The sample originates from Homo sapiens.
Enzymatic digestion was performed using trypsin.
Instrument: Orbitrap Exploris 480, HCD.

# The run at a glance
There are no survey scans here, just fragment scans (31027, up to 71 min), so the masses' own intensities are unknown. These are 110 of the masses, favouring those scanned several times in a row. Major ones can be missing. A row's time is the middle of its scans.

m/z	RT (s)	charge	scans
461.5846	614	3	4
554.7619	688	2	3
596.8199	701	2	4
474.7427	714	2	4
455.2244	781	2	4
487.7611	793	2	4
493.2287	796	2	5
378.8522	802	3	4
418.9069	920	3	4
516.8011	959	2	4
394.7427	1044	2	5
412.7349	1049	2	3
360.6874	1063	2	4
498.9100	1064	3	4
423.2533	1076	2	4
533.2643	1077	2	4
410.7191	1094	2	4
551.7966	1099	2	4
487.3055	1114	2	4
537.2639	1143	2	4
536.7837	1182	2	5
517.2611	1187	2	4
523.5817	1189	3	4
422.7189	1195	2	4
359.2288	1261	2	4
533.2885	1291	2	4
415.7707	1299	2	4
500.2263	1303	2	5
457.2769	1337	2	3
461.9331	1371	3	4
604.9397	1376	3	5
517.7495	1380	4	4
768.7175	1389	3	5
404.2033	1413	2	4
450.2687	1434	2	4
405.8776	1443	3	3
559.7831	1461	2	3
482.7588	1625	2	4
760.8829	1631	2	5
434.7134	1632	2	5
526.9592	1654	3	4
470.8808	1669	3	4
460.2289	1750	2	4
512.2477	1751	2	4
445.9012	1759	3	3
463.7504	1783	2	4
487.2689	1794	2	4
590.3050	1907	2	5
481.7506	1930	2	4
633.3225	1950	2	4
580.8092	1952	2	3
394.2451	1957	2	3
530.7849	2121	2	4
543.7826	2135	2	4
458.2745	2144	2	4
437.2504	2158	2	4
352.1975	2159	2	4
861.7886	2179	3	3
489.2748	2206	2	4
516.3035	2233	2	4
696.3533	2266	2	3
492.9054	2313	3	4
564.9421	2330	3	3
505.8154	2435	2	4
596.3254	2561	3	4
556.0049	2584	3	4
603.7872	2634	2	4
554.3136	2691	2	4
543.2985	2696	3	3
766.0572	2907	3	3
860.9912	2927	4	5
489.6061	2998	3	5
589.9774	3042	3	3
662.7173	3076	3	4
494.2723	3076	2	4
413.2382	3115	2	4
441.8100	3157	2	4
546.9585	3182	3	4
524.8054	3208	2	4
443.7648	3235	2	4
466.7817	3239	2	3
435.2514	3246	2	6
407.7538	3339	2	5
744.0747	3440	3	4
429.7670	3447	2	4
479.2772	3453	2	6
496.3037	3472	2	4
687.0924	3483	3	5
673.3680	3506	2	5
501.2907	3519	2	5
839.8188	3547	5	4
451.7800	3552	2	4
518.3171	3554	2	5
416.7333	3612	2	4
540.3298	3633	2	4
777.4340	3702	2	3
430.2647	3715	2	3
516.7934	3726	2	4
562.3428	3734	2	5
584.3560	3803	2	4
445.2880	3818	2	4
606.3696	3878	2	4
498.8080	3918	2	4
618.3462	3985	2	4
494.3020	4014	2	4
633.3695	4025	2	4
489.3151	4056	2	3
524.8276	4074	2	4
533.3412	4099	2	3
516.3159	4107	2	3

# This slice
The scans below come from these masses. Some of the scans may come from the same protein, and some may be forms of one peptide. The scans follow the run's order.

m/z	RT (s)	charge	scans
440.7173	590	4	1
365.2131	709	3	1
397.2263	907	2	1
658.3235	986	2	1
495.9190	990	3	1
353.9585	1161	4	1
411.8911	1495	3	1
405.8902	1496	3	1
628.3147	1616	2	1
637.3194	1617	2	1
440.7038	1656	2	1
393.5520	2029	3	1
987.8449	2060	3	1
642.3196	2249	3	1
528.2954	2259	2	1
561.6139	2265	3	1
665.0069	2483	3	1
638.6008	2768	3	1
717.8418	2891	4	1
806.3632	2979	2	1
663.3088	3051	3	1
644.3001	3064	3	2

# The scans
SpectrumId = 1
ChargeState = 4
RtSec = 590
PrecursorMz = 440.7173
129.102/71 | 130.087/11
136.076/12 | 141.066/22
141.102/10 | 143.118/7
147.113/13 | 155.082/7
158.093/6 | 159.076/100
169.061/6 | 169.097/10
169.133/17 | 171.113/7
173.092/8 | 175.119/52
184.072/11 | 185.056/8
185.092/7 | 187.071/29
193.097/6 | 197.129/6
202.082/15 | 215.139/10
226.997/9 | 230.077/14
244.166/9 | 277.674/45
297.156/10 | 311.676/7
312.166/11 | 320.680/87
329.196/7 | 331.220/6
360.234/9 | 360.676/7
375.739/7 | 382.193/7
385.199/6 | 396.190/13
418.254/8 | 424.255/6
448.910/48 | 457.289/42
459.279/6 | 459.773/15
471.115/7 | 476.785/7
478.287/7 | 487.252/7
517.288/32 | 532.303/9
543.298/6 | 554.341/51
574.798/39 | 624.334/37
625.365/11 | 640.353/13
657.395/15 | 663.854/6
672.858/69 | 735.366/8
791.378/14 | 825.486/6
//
Proposed peptide: DANDPVDDRHAPPGKR
Confidence: 99%
Could also be: n/a
Assigned peaks: a2 159.076; y12^2 672.858; y1 175.119; y5 554.341; y12^3 448.910; y5^2 277.674; y4 457.289; y10^2 574.798; y11^2 624.334; y9^2 517.288; b2 187.071; int PV-CO 169.133; y8^2 459.773; int ND-CO 202.082; int ND 230.077; int AP 169.097; int AP-CO 141.102; y3 360.234; int PG 155.082; y13^3 487.252; y1-NH3 158.093; b2-H2O 169.061; y12-H2O^2 663.854; int PV 197.129

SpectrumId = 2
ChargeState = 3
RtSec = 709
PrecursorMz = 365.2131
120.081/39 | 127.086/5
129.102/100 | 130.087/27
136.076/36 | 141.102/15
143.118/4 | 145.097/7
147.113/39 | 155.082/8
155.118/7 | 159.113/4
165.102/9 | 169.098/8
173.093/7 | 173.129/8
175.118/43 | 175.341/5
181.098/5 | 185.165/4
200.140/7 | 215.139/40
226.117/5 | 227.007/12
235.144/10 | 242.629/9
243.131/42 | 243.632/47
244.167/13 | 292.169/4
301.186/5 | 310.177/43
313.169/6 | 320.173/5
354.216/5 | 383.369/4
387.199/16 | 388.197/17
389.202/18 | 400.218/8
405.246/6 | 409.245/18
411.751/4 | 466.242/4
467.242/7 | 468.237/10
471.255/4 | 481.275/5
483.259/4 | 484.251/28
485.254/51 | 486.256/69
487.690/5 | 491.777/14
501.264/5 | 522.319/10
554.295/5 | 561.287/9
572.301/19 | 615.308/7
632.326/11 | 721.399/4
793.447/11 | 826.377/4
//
Proposed peptide: TAKAEAIVYK
Confidence: 99%
Could also be: n/a
Assigned peaks: y1-H2O 129.102; y2 310.177; y1 147.113; immonium Y 136.076; y1-NH3 130.087; b6 572.301; y3 409.245; y7 793.447; y4 522.319; b2-H2O 155.082; int AKAE 400.218; a2 145.097; b2 173.093; b4-H2O 354.216; b5 501.264; b6-H2O 554.295; b3 301.186; b5-H2O 483.259

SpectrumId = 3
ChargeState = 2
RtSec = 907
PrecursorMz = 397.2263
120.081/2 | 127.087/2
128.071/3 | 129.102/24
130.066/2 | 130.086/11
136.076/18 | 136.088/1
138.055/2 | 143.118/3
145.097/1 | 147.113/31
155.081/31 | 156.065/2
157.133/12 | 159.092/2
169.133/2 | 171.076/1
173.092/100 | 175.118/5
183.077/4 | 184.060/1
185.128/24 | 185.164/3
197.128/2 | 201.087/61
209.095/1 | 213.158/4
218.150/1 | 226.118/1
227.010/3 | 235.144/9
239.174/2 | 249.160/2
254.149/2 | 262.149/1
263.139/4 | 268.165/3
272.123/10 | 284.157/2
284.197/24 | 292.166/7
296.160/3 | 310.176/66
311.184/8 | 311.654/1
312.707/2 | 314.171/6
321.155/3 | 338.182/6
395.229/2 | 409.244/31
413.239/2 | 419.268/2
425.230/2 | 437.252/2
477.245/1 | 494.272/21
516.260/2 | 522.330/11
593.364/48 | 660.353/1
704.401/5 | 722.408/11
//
Against scan 2, the neutral mass is about 300.18 Da lighter. The peaks in common include that scan's y1, y2, y3 and y4. Shifted by that mass: that scan's b5 to 201.087 (b2 here), b6 to 272.123 (b3 here).
Proposed peptide: AEAIVYK
Confidence: 99%
Could also be: n/a
Assigned peaks: a2 173.092; y2 310.176; b2 201.087; y5 593.364; y3 409.244; y1 147.113; int AIV 284.197; y1-H2O 129.102; int AI 185.128; immonium Y 136.076; int AI-CO 157.133; y6 722.408; y4 522.330; y1-NH3 130.086; b3 272.123; int VY-CO 235.144; y2-H2O 292.166; int EAI 314.171; y6-H2O 704.401; int IV 213.158; b2-H2O 183.077; int VY 263.139; int IV-CO 185.164; int EAI-H2O 296.160; int EAIV 413.239

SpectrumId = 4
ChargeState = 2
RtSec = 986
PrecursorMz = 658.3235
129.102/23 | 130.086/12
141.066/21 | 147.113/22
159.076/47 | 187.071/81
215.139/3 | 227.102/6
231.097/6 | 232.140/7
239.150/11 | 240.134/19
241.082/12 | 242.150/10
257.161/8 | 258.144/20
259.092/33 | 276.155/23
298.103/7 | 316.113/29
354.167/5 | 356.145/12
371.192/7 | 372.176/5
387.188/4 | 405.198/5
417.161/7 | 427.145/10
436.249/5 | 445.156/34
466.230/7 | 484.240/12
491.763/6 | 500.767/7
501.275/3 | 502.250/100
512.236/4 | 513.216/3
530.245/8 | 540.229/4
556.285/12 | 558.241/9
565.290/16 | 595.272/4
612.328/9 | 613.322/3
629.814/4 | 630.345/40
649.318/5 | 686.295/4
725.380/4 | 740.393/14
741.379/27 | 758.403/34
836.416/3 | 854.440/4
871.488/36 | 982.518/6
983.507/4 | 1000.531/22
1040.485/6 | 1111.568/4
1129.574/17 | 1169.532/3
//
Proposed peptide: GEEEIQKPEEK
Confidence: 99%
Could also be: n/a
Assigned peaks: y4 502.250; b2 187.071; a2 159.076; y5 630.345; y7 871.488; y6 758.403; b4 445.156; int EE 259.092; b3 316.113; y6-NH3 741.379; y2 276.155; y1-H2O 129.102; y1 147.113; y8 1000.531; y2-H2O 258.144; y9 1129.574; y9^2 565.290; y6-H2O 740.393; int EE-H2O 241.082; int PEE 356.145; y4-H2O 484.240; y1-NH3 130.086; y9-H2O^2 556.285; int IQ 242.150; b4-H2O 427.145; b5 558.241; int QK 257.161; a5 530.245; y8^2 500.767; b3-H2O 298.103; a4 417.161; y6-NH3^2 371.192; y8-H2O^2 491.763; int EE-CO 231.097; y8-H2O 982.518; b9 1040.485; int PE 227.102; y7^2 436.249; int EEI 372.176; y3 405.198; precursor-H2O^2 649.318; int EEI-H2O 354.167; y3-H2O 387.188; b6 686.295; y9-H2O 1111.568; y8-NH3 983.507; b5-H2O 540.229; y10^2 629.814; b9-NH3^2 512.236; b10 1169.532; y5-NH3 613.322

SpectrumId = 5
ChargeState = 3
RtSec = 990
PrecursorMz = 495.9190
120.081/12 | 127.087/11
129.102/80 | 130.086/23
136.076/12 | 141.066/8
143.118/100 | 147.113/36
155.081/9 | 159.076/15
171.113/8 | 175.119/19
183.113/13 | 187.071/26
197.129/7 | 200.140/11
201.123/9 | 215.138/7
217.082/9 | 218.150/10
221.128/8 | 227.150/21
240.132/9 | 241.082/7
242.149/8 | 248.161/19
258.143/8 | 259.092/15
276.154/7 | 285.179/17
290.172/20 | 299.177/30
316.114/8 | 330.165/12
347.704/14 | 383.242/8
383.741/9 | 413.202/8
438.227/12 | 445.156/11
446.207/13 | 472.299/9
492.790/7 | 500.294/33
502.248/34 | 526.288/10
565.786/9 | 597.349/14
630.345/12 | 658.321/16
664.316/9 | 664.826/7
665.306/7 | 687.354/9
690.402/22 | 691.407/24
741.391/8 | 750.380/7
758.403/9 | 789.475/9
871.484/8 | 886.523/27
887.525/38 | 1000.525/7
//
Compared with scan 4, the neutral mass is about 170.10 Da heavier. Shared peaks include scan 4's y1, y2, y4, y5, y6, y7 and y8.
Proposed peptide: (+57.02)-IGEEEIQKPEEK
Confidence: 55%
Could also be: IGE(+57.02)EEIQKPEEK (10%); IGEE(+57.02)EIQKPEEK (10%); anything else (25%)
Assigned peaks under the best match: a1 143.118; y1-H2O 129.102; y1 147.113; y4 502.248; y1-NH3 130.086; y11^2 658.321; y5 630.345; int GEEE 445.156; a2 200.140; y6 758.403; b1 171.113; y2-H2O 258.143; int GEE 316.114; y7 871.484; y8 1000.525; y2 276.154

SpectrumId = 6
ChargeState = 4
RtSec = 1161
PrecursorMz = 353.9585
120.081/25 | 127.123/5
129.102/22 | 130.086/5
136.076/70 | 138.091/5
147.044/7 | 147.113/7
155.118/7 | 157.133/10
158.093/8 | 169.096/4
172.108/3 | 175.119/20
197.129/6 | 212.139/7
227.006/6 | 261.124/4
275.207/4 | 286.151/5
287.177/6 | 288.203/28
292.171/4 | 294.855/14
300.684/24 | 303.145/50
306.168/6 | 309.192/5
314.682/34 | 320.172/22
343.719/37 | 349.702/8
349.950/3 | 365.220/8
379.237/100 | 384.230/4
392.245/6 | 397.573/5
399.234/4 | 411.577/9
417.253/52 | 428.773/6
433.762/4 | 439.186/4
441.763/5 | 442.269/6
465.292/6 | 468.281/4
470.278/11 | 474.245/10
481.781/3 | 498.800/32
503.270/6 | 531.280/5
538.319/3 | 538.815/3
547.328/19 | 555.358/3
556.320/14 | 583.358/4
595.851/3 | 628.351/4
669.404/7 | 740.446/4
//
Proposed peptide: YRPGT(-18.01)VALREIR
Confidence: 90%
Could also be: n/a
Assigned peaks: y6^2 379.237; immonium Y 136.076; b2-NH3 303.145; y5^2 343.719; y2 288.203; b2 320.172; y1 175.119; y10^2 547.328; y4-NH3 556.320; b4 474.245; y10^3 365.220; precursor-NH3^4 349.702; y1-NH3 158.093; y5-NH3 669.404; y7^2 428.773; y4^2 287.177; int RE 286.151; y6-NH3 740.446; y3-H2O 399.234; precursor-NH3^4 13C 349.950; y10-NH3^2 538.815; y10-H2O^2 538.319

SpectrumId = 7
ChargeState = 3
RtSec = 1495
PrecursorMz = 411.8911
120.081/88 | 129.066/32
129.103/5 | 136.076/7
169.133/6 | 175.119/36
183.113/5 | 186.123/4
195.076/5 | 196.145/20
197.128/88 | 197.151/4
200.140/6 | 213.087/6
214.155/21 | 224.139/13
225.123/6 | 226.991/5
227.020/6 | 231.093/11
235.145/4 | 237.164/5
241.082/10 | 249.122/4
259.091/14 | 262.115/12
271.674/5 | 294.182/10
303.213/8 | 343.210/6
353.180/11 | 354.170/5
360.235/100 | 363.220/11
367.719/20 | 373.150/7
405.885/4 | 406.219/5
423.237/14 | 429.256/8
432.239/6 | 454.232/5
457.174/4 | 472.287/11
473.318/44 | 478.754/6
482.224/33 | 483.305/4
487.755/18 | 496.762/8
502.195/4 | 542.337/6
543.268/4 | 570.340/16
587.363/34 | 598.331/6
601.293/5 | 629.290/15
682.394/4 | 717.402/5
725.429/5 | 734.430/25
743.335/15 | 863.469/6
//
Proposed peptide: QIEEFNIGKR
Confidence: 99%
Could also be: n/a
Assigned peaks: y3 360.235; immonium F 120.081; y4 473.318; y1 175.119; y5 587.363; b4-H2O 482.224; y6 734.430; a2 214.155; y6^2 367.719; y8-H2O^2 487.755; y5-NH3 570.340; b5-H2O 629.290; b6-H2O 743.335; int EE 259.091; y7-H2O^2 423.237; b2-H2O 224.139; b3-H2O 353.180; int EE-H2O 241.082; y5^2 294.182; y2 303.213; y8^2 496.762; b2-NH3 225.123; y7 863.469; y7^2 432.239; y3-NH3 343.210; y6-NH3 717.402; precursor-NH3^3 406.219; b3-NH3 354.170; y4^2 237.164; int GK 186.123; precursor-H2O^3 405.885

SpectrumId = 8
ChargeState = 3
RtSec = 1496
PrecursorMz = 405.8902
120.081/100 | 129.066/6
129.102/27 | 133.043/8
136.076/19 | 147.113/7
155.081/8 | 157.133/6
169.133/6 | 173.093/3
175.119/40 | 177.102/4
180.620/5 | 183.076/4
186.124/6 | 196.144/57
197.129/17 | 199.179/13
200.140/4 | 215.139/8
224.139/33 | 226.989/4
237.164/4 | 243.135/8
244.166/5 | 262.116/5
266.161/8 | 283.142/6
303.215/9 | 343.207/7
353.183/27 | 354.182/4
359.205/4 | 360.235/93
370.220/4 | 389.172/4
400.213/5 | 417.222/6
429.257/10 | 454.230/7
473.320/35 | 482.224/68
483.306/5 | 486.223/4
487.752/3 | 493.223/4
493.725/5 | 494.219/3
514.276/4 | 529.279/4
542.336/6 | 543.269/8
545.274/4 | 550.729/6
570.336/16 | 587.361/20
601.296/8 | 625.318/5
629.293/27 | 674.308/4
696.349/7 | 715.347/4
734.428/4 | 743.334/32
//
Proposed peptide: QIE(-18.01)EFNIGKR
Confidence: 45%
Could also be: QIEE(-18.01)FNIGKR (40%)
Assigned peaks under the best match: immonium F 120.081; y3 360.235; b4 482.224; y1 175.119; y4 473.320; b2-H2O 224.139; b6 743.334; b5 629.293; b3 353.183; y5 587.361; y5-NH3 570.336; y2 303.215; a5 601.296; a4 454.230; y3-NH3 343.207; int GK 186.124; precursor-NH3^3 400.213; y3^2 180.620; y6 734.428; y4^2 237.164; y6-NH3^2 359.205; y8^2 487.752

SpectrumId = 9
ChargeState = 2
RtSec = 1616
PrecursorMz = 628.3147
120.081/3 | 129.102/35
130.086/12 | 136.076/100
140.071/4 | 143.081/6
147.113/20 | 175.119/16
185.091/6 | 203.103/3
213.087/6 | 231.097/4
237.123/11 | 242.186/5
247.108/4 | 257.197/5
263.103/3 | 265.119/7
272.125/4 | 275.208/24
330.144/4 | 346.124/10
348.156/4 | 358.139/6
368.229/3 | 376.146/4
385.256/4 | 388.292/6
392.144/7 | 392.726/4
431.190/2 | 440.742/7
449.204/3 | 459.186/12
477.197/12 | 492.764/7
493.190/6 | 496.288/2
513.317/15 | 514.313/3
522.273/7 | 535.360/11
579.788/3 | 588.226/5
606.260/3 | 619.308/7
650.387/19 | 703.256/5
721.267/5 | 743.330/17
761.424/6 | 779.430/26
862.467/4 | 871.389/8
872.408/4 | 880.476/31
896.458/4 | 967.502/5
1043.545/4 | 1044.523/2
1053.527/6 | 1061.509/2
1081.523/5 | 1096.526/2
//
Proposed peptide: (-18.01)-ETYTEDFIKK
Confidence: 70%
Could also be: anything else (30%)
Assigned peaks: immonium Y 136.076; y1-H2O 129.102; y7 880.476; y6 779.430; y2 275.208; y1 147.113; y5 650.387; y1-NH3 130.086; b4-H2O 459.186; b4 477.197; y4 535.360; int TY-CO 237.123; int TED 346.124; y7^2 440.742; precursor-H2O^2 619.308; y8^2 522.273; int EDF 392.144; int TY 265.119; y6-H2O 761.424; b2 213.087; y3 388.292; b3-H2O 358.139; int TEDF 493.190; a2 185.091; b6-H2O 703.256; b6 721.267; y2-H2O 257.197; b5-H2O 588.226; int IK 242.186; b3 376.146; int TE 231.097; int TY-H2O 247.108; y7-H2O 862.467; y8 1043.545; a3 348.156; a4 449.204; int DF 263.103; immonium F 120.081; int TE-CO 203.103

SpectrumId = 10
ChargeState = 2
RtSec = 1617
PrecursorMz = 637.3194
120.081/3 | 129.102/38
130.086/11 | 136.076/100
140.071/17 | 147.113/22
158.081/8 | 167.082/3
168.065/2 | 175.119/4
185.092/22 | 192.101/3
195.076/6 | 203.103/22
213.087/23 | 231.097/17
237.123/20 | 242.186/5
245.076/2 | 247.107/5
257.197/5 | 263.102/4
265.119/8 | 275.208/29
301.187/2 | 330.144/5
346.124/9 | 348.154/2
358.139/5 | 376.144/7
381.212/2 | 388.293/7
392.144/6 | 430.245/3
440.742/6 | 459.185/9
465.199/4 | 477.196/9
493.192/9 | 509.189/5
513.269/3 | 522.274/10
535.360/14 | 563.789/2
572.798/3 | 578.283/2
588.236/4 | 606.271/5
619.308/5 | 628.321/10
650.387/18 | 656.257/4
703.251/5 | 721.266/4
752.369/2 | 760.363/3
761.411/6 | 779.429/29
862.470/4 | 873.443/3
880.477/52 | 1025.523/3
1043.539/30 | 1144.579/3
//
Proposed peptide: ETYTEDFIKK
Confidence: 99%
Could also be: n/a
Assigned peaks: immonium Y 136.076; y7 880.477; y1-H2O 129.102; y8 1043.539; y6 779.429; y2 275.208; b2-H2O 213.087; y1 147.113; a2 203.103; int TY-CO 237.123; y5 650.387; b2 231.097; y4 535.360; y1-NH3 130.086; y8^2 522.274; b4-H2O 477.196; int TED 346.124; int TEDF 493.192; int TY 265.119; y3 388.293; y7^2 440.742; int EDF 392.144; int IK 242.186; y2-H2O 257.197; int YTED 509.189; int TY-H2O 247.107; y7-H2O 862.470; int DF 263.102; b6-H2O 721.266; y9^2 572.798; immonium F 120.081; y8-H2O 1025.523; y9 1144.579; y8-H2O^2 513.269; int ED 245.076; y6-H2O^2 381.212; y9-H2O^2 563.789

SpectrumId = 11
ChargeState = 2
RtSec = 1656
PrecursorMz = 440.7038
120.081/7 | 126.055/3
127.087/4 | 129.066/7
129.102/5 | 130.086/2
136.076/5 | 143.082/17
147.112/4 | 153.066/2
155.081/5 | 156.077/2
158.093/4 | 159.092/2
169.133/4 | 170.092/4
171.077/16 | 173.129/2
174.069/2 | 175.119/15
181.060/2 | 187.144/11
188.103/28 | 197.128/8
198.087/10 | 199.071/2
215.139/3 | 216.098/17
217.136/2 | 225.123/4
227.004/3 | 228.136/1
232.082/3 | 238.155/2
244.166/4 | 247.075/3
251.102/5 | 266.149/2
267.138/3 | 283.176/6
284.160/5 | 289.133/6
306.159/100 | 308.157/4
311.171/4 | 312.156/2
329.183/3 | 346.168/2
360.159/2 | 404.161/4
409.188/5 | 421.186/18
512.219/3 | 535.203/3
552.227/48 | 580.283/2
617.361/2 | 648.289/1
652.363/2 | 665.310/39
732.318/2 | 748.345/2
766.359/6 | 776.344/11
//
Proposed peptide: NTLMDMR
Confidence: 99%
Could also be: n/a
Assigned peaks: y2 306.159; y4 552.227; y5 665.310; a2 188.103; y3 421.186; b2 216.098; y1 175.119; int TL-CO 187.144; b2-H2O 198.087; int TL-H2O 197.128; y2-NH3 289.133; y6 766.359; y1-NH3 158.093; b3-H2O 311.171; y3-NH3 404.161; int TL 215.139; y4-NH3 535.203; int MD 247.075; b3 329.183; int LMD 360.159; y6-H2O 748.345; b2-NH3 199.071; b3-NH3 312.156; y5-NH3 648.289

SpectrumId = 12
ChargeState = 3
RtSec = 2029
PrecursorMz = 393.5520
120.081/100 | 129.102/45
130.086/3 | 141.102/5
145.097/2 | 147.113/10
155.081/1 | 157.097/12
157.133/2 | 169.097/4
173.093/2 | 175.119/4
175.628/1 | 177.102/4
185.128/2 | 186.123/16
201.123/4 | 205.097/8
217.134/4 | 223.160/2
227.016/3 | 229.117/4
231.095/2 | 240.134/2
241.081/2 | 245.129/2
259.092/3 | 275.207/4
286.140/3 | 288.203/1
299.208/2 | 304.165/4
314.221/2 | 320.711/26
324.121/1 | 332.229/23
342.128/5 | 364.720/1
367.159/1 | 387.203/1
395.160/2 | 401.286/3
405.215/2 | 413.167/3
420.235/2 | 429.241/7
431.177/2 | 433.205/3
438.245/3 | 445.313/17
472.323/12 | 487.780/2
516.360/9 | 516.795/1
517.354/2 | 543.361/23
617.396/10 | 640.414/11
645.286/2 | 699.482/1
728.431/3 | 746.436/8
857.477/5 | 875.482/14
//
Proposed peptide: FGVEETAIGKK
Confidence: 99%
Could also be: n/a
Assigned peaks: immonium F 120.081; y1-H2O 129.102; y3 332.229; y4 445.313; int GK 186.123; y8 875.482; int GV 157.097; y1 147.113; y6 617.396; y7 746.436; b2 205.097; y8-H2O^2 429.241; y8-H2O 857.477; int VE 229.117; a2 177.102; int VE-CO 201.123; y2 275.207; b3 304.165; y1-NH3 130.086; b4 433.205; int EE 259.092; int GVE 286.140; y7-H2O 728.431; y8^2 438.245; y4^2 223.160; int IGK 299.208; int TA 173.093; int ET 231.095; y9^2 487.780; b6-H2O 645.286; y3-H2O 314.221; int EETA 431.177; int AI-CO 157.133; int TA-CO 145.097; a4 405.215; int EE-H2O 241.081; int AI 185.128; int TA-H2O 155.081; y7-H2O^2 364.720

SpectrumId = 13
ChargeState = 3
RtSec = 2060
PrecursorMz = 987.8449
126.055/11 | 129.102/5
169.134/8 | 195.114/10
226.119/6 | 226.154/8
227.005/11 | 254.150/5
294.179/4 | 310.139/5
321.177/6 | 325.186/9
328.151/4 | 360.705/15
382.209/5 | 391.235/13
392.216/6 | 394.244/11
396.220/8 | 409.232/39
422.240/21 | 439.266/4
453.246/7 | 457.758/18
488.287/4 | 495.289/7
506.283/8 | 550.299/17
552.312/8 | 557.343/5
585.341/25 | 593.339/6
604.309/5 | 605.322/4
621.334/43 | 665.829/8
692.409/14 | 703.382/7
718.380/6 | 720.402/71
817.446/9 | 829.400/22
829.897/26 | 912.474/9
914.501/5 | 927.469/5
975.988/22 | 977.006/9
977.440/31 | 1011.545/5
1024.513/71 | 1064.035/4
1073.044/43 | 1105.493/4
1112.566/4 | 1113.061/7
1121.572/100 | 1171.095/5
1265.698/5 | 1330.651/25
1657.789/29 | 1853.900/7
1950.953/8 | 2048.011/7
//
Proposed peptide: PAGPVQAVPPPPPVPTEPKQPTEEEASSK
Confidence: 99%
Could also be: n/a
Assigned peaks: y21^2 1121.572; b8 720.402; y19^2 1024.513; y20^2 1073.044; b7 621.334; y9 977.440; y15 1657.789; y15^2 13C 829.897; int PPPPPV 585.341; y12 1330.651; y18^2 975.988; y15^2 829.400; b5 422.240; b6 550.299; a8 692.409; int VPPP 391.235; a5 394.244; int PP 195.114; int PVQ 325.186; b9 817.446; y12^2 665.829; int PK 226.154; int PKQPT 552.312; y18 1950.953; b8-NH3 703.382; int PVQAV 495.289; y17 1853.900; y19 2048.011; y21-NH3^2 1113.061; y4 392.216; a7 593.339; y3 321.177; b3 226.119; y22^2 1171.095; b10 914.501; int GPV 254.150; int GPVQ 382.209; y1-H2O 129.102; b7-NH3 604.309; int PTE-H2O 310.139; y17^2 927.469; y20-H2O^2 1064.035; y21-H2O^2 1112.566; int PPPPV 488.287; y10 1105.493; int PTE 328.151; int VPP 294.179

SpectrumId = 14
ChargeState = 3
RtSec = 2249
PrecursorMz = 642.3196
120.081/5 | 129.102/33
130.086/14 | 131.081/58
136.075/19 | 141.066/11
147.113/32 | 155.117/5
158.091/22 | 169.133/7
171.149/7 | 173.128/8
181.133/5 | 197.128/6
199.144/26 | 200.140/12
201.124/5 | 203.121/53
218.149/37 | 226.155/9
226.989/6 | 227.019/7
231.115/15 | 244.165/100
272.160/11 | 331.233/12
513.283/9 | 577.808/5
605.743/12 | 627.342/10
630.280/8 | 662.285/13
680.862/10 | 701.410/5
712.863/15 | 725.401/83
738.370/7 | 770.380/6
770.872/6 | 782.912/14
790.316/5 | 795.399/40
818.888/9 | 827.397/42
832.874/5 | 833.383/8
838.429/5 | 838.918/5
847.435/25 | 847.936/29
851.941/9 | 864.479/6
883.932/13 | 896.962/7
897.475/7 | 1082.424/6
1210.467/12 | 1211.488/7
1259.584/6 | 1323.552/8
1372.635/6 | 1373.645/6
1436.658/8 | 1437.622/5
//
Proposed peptide: no reliable match

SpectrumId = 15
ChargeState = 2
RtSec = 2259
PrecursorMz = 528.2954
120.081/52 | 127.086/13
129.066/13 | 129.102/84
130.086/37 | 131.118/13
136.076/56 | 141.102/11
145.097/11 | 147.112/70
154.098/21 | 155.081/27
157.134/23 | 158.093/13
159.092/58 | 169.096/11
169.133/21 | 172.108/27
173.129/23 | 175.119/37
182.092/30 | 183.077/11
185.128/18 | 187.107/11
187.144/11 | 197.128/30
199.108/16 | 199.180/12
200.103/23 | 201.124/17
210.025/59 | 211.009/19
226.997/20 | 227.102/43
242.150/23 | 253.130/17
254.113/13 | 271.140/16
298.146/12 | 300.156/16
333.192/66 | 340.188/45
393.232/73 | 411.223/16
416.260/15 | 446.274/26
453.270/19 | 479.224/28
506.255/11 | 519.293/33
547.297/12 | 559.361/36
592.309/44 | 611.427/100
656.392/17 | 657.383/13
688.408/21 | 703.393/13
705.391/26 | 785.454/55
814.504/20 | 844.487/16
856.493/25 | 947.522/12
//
Proposed peptide: QAAPEIIWK
Confidence: 99%
Could also be: n/a
Assigned peaks: y1-H2O 129.102; y6^2 393.232; y1 147.112; y2 333.192; immonium W 159.092; y6 785.454; int PEI 340.188; b6-H2O 592.309; int PE 227.102; y1-NH3 130.086; y4 559.361; precursor-H2O^2 519.293; b2-H2O 182.092; b5-H2O 479.224; a2 172.108; y3 446.274; b7-H2O 705.391; y7 856.493; b2 200.103; y5 688.408; int PEII 453.270; b3-H2O 253.130; b3 271.140; int APEI 411.223; int PE-CO 199.108; b3-NH3 254.113; int AP 169.096; int AP-CO 141.102; b2-NH3 183.077

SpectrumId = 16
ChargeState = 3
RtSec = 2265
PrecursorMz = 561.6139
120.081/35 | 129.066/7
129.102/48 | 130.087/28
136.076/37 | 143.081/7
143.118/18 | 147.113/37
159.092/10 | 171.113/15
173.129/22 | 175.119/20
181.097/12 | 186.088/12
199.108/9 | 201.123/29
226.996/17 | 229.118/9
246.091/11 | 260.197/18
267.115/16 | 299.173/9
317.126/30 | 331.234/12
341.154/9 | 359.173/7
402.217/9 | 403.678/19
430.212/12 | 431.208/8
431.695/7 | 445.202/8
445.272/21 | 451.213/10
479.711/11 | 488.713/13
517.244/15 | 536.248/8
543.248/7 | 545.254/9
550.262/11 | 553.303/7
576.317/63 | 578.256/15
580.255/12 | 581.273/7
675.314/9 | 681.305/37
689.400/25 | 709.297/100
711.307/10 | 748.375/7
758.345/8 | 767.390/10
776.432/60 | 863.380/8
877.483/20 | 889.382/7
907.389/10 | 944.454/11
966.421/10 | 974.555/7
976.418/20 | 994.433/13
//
Proposed peptide: MYREEPTSIMNAIK
Confidence: 99%
Could also be: n/a
Assigned peaks: b5 709.297; y5 576.317; y7 776.432; y1-H2O 129.102; a5 681.305; immonium Y 136.076; y1 147.113; int MNA 317.126; int SI 201.123; y1-NH3 130.087; y6 689.400; int SI-CO 173.129; y4 445.272; b8-H2O 976.418; y8 877.483; b6^2 403.678; y2 260.197; a2 267.115; int YREE 578.256; int PT-CO 171.113; b8-H2O^2 488.713; b8 994.433; int PT-H2O 181.097; int NA 186.088; int IMNA 430.212; y3 331.234; b4 580.255; int MN 246.091; b7 907.389; b3 451.213; y13-H2O^2 767.390; b9-H2O^2 545.254; int NAI 299.173; int PT 199.108; b7-H2O^2 445.202; b7-H2O 889.382; int IMN 359.173

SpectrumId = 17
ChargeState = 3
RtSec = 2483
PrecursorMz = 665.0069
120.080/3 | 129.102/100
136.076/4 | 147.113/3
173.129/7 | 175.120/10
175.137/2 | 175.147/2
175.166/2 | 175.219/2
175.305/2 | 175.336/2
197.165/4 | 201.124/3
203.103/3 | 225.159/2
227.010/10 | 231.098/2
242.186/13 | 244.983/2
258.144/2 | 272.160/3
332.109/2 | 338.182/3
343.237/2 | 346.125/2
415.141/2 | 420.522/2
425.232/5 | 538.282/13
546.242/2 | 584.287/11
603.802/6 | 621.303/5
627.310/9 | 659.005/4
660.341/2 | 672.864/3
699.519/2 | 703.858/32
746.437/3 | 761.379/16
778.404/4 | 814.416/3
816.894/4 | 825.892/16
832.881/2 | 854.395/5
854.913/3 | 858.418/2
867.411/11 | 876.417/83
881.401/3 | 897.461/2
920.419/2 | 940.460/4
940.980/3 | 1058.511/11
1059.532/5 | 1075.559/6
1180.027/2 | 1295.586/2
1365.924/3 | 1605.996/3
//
Proposed peptide: LKTEDSLMPEEEFLRR
Confidence: 99%
Could also be: n/a
Assigned peaks: y14^2 876.417; y11^2 703.858; y12^2 761.379; y13^2 825.892; b2 242.186; y8^2 538.282; y14-H2O^2 867.411; y8-NH3 1058.511; y1 175.120; y15^3 627.310; int SL-CO 173.129; y8 1075.559; y9^2 603.802; y6^2 425.232; y13-H2O^2 816.894; precursor-H2O^3 659.005; y15^2 940.460; int SL 201.124; int TE-CO 203.103; immonium F 120.080; b2-NH3 225.159; int TE 231.098; b3 343.237; int TED 346.125; int EDS 332.109; y10^2 660.341

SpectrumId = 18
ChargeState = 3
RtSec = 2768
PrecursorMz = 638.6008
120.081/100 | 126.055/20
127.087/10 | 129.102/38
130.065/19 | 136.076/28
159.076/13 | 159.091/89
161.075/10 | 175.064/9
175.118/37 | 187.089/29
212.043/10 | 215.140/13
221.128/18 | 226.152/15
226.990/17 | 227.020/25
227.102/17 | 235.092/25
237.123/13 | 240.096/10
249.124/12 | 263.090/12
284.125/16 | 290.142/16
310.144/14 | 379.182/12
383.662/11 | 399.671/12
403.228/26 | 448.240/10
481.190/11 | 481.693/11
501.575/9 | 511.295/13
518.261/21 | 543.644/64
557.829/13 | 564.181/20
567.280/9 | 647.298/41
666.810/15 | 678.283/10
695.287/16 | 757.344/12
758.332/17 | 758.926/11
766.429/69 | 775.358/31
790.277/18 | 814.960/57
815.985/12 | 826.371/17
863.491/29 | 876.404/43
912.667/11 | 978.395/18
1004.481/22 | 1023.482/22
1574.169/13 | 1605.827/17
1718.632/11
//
Proposed peptide: MMGEDPETFTQEDIDR
Confidence: 99%
Could also be: n/a
Assigned peaks: immonium F 120.081; y7 876.404; y5 647.298; y1 175.118; y6 775.358; y3 403.228; a2 235.092; y8 1023.482; y4 518.261; b5 564.181; b7 790.277; y14^2 826.371; y6-NH3 758.332; y2 290.142; y11-H2O^2 666.810; b2 263.090; y6-H2O^2 379.182; y6-H2O 757.344

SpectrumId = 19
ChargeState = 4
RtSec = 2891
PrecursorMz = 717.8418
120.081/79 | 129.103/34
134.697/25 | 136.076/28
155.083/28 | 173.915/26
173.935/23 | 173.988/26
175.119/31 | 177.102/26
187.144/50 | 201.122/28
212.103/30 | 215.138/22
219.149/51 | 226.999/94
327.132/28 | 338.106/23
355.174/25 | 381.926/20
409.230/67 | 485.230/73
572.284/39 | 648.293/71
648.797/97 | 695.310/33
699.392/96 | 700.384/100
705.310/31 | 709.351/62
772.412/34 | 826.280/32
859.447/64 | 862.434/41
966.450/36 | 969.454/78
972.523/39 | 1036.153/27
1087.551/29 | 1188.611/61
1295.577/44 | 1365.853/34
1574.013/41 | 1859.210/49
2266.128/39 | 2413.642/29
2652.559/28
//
Proposed peptide: QNEINNPKFNFLNPNDPYHAYYR
Confidence: 90%
Could also be: n/a
Assigned peaks: y10^2 13C 648.797; immonium F 120.081; y7 969.454; b4 485.230; y10^2 648.293; y5 709.351; y10 1295.577; y4 572.284; b6-H2O 695.310; y11^2 705.310; y1 175.119; int PND 327.132; immonium Y 136.076; y5^2 355.174

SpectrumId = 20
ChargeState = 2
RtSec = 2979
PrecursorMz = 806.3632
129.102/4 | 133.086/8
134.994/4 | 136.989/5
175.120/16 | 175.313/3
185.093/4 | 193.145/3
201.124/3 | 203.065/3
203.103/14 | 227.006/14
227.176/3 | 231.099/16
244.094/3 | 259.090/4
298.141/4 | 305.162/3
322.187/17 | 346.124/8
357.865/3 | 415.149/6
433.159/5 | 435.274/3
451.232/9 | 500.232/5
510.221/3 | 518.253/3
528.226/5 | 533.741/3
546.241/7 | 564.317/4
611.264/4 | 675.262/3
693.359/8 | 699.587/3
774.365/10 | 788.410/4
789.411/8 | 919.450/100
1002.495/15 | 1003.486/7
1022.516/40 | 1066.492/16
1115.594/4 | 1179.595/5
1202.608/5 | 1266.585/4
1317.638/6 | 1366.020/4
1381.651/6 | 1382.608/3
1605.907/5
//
Proposed peptide: TEDSLM(+15.99)PEEEFLR
Confidence: 95%
Could also be: n/a
Assigned peaks: y7 919.450; y8 1066.492; b2 231.099; y1 175.120; y8-CH4SO 1002.495; a2 203.103; precursor-CH4SO^2 774.365; y7-H2O^2 451.232; b3 346.124; y5 693.359; b5 546.241; b4-H2O 415.149; y11-CH4SO 1317.638; y11 1381.651; b5-H2O 528.226; y10-CH4SO 1202.608; b4 433.159; y9 1179.595; y4 564.317; y3 435.274; int DS 203.065; int SL 201.124; y8^2 533.741; b6-H2O 675.262

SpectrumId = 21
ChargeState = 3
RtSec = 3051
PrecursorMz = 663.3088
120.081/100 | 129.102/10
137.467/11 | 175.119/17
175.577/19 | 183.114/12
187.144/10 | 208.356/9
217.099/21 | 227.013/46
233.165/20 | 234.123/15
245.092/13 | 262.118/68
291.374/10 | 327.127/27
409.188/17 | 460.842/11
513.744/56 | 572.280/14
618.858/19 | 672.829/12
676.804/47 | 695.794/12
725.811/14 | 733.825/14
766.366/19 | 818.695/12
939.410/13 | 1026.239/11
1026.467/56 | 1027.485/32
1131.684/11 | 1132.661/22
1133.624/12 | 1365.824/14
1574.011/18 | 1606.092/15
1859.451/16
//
Proposed peptide: FNFLNPNDPYH(+57.02)AYYR
Confidence: 90%
Could also be: n/a
Assigned peaks: immonium F 120.081; b2 262.118; y7 1026.467; y7^2 513.744; y10^2 676.804; int PND 327.127; y5 766.366; y1 175.119; b3 409.188; a2 234.123; y11^2 733.825; y4 572.280; b2-NH3 245.092

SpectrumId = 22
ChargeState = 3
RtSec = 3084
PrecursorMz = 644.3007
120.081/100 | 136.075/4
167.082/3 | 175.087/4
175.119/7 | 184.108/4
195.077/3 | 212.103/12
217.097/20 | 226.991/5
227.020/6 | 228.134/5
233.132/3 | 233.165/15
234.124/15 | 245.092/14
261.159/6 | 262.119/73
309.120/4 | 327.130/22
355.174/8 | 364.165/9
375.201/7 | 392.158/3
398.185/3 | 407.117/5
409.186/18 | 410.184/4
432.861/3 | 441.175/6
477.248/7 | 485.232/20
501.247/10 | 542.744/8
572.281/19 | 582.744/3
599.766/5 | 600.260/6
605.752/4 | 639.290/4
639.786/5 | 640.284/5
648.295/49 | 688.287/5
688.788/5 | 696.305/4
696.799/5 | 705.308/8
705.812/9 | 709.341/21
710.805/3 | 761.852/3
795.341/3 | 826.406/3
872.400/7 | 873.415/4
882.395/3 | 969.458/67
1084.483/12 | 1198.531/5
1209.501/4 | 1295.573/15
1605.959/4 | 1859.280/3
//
Relative to scan 21, the neutral mass is about 57.02 Da lighter. Recurring here: that scan's b2, b3, y1 and y4. Shifted by that mass, divided by the ion's charge: that scan's y5 to 709.341, y7 to 969.458, y7^2 to 485.232, y10^2 to 648.295, y11^2 to 705.308.
Proposed peptide: FNFLNPNDPYHAYYR
Confidence: 99%
Could also be: n/a
Assigned peaks: immonium F 120.081; b2 262.119; y7 969.458; y10^2 648.295; int PND 327.130; y5 709.341; y7^2 485.232; y4 572.281; b3 409.186; int FL-CO 233.165; a2 234.124; y10 1295.573; b2-NH3 245.092; y8 1084.483; int NP 212.103; y3 501.247; y11^2 13C 705.812; y5^2 355.174; y8^2 542.744; y11^2 705.308; y1 175.119; y6 872.400; int NFL 375.201; int FL 261.159; int NPND 441.175; y9^2 599.766; y11-NH3^2 696.799; y9 1198.531; y10-NH3^2 13C 640.284; int LN 228.134; y10-NH3^2 639.786; immonium Y 136.075; int NP-CO 184.108; y11-H2O^2 696.305; y10-H2O^2 639.290; int PYH 398.185; y12^2 761.852; b3-NH3 392.158; int PYHAYY 795.341

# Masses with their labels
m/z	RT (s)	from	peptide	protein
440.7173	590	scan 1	DANDPVDDRHAPPGKR	PRPF6
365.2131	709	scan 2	TAKAEAIVYK	MRPS9
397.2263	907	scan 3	AEAIVYK	MRPS9
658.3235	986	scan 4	GEEEIQKPEEK	SF3A1
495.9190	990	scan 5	(+57.02)-IGEEEIQKPEEK (uncertain)	SF3A1, if the peptide is right
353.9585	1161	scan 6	YRPGT(-18.01)VALREIR	H3C1 (or a close relative)
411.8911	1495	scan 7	QIEEFNIGKR	MRPS9
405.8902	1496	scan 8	QIE(-18.01)EFNIGKR (site uncertain)	MRPS9
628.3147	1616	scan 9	(-18.01)-ETYTEDFIKK (uncertain)	MRPS9, if the peptide is right
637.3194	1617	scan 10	ETYTEDFIKK	MRPS9
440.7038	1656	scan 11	NTLMDMR	PRPF6
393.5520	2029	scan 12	FGVEETAIGKK	SF3A1
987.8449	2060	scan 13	PAGPVQAVPPPPPVPTEPKQPTEEEASSK	SF3A1
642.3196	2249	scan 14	unknown	-
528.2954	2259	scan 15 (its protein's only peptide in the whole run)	QAAPEIIWK	TAF1A (rests on one peptide)
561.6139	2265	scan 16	MYREEPTSIMNAIK	PWWP2A
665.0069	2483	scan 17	LKTEDSLMPEEEFLRR	SF3A1
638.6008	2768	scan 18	MMGEDPETFTQEDIDR	MRPS9
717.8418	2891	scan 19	QNEINNPKFNFLNPNDPYHAYYR	SF3A1
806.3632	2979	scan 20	TEDSLM(+15.99)PEEEFLR	SF3A1
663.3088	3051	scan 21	FNFLNPNDPYH(+57.02)AYYR	SF3A1
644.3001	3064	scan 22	FNFLNPNDPYHAYYR	SF3A1

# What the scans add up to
- Scans 1 and 11: 2 peptides of Pre-mRNA-processing factor 6 (PRPF6, O94906). These scans cover residues 39-54 and 248-254 of its 941 residues.
- Scans 2, 3, 7, 8, 10 and 18: 5 peptides of Small ribosomal subunit protein uS9m (MRPS9, P82933). These scans cover residues 67-86, 91-106 and 278-287 of its 396 residues. Scan 9 may belong here too.
- Scans 4, 12, 13, 17, 19, 20, 21 and 22: 7 peptides of Splicing factor 3A subunit 1 (SF3A1, Q15459). These scans cover residues 2-30, 73-95, 477-487, 489-499 and 685-700 of its 793 residues. Scan 5 may belong here too.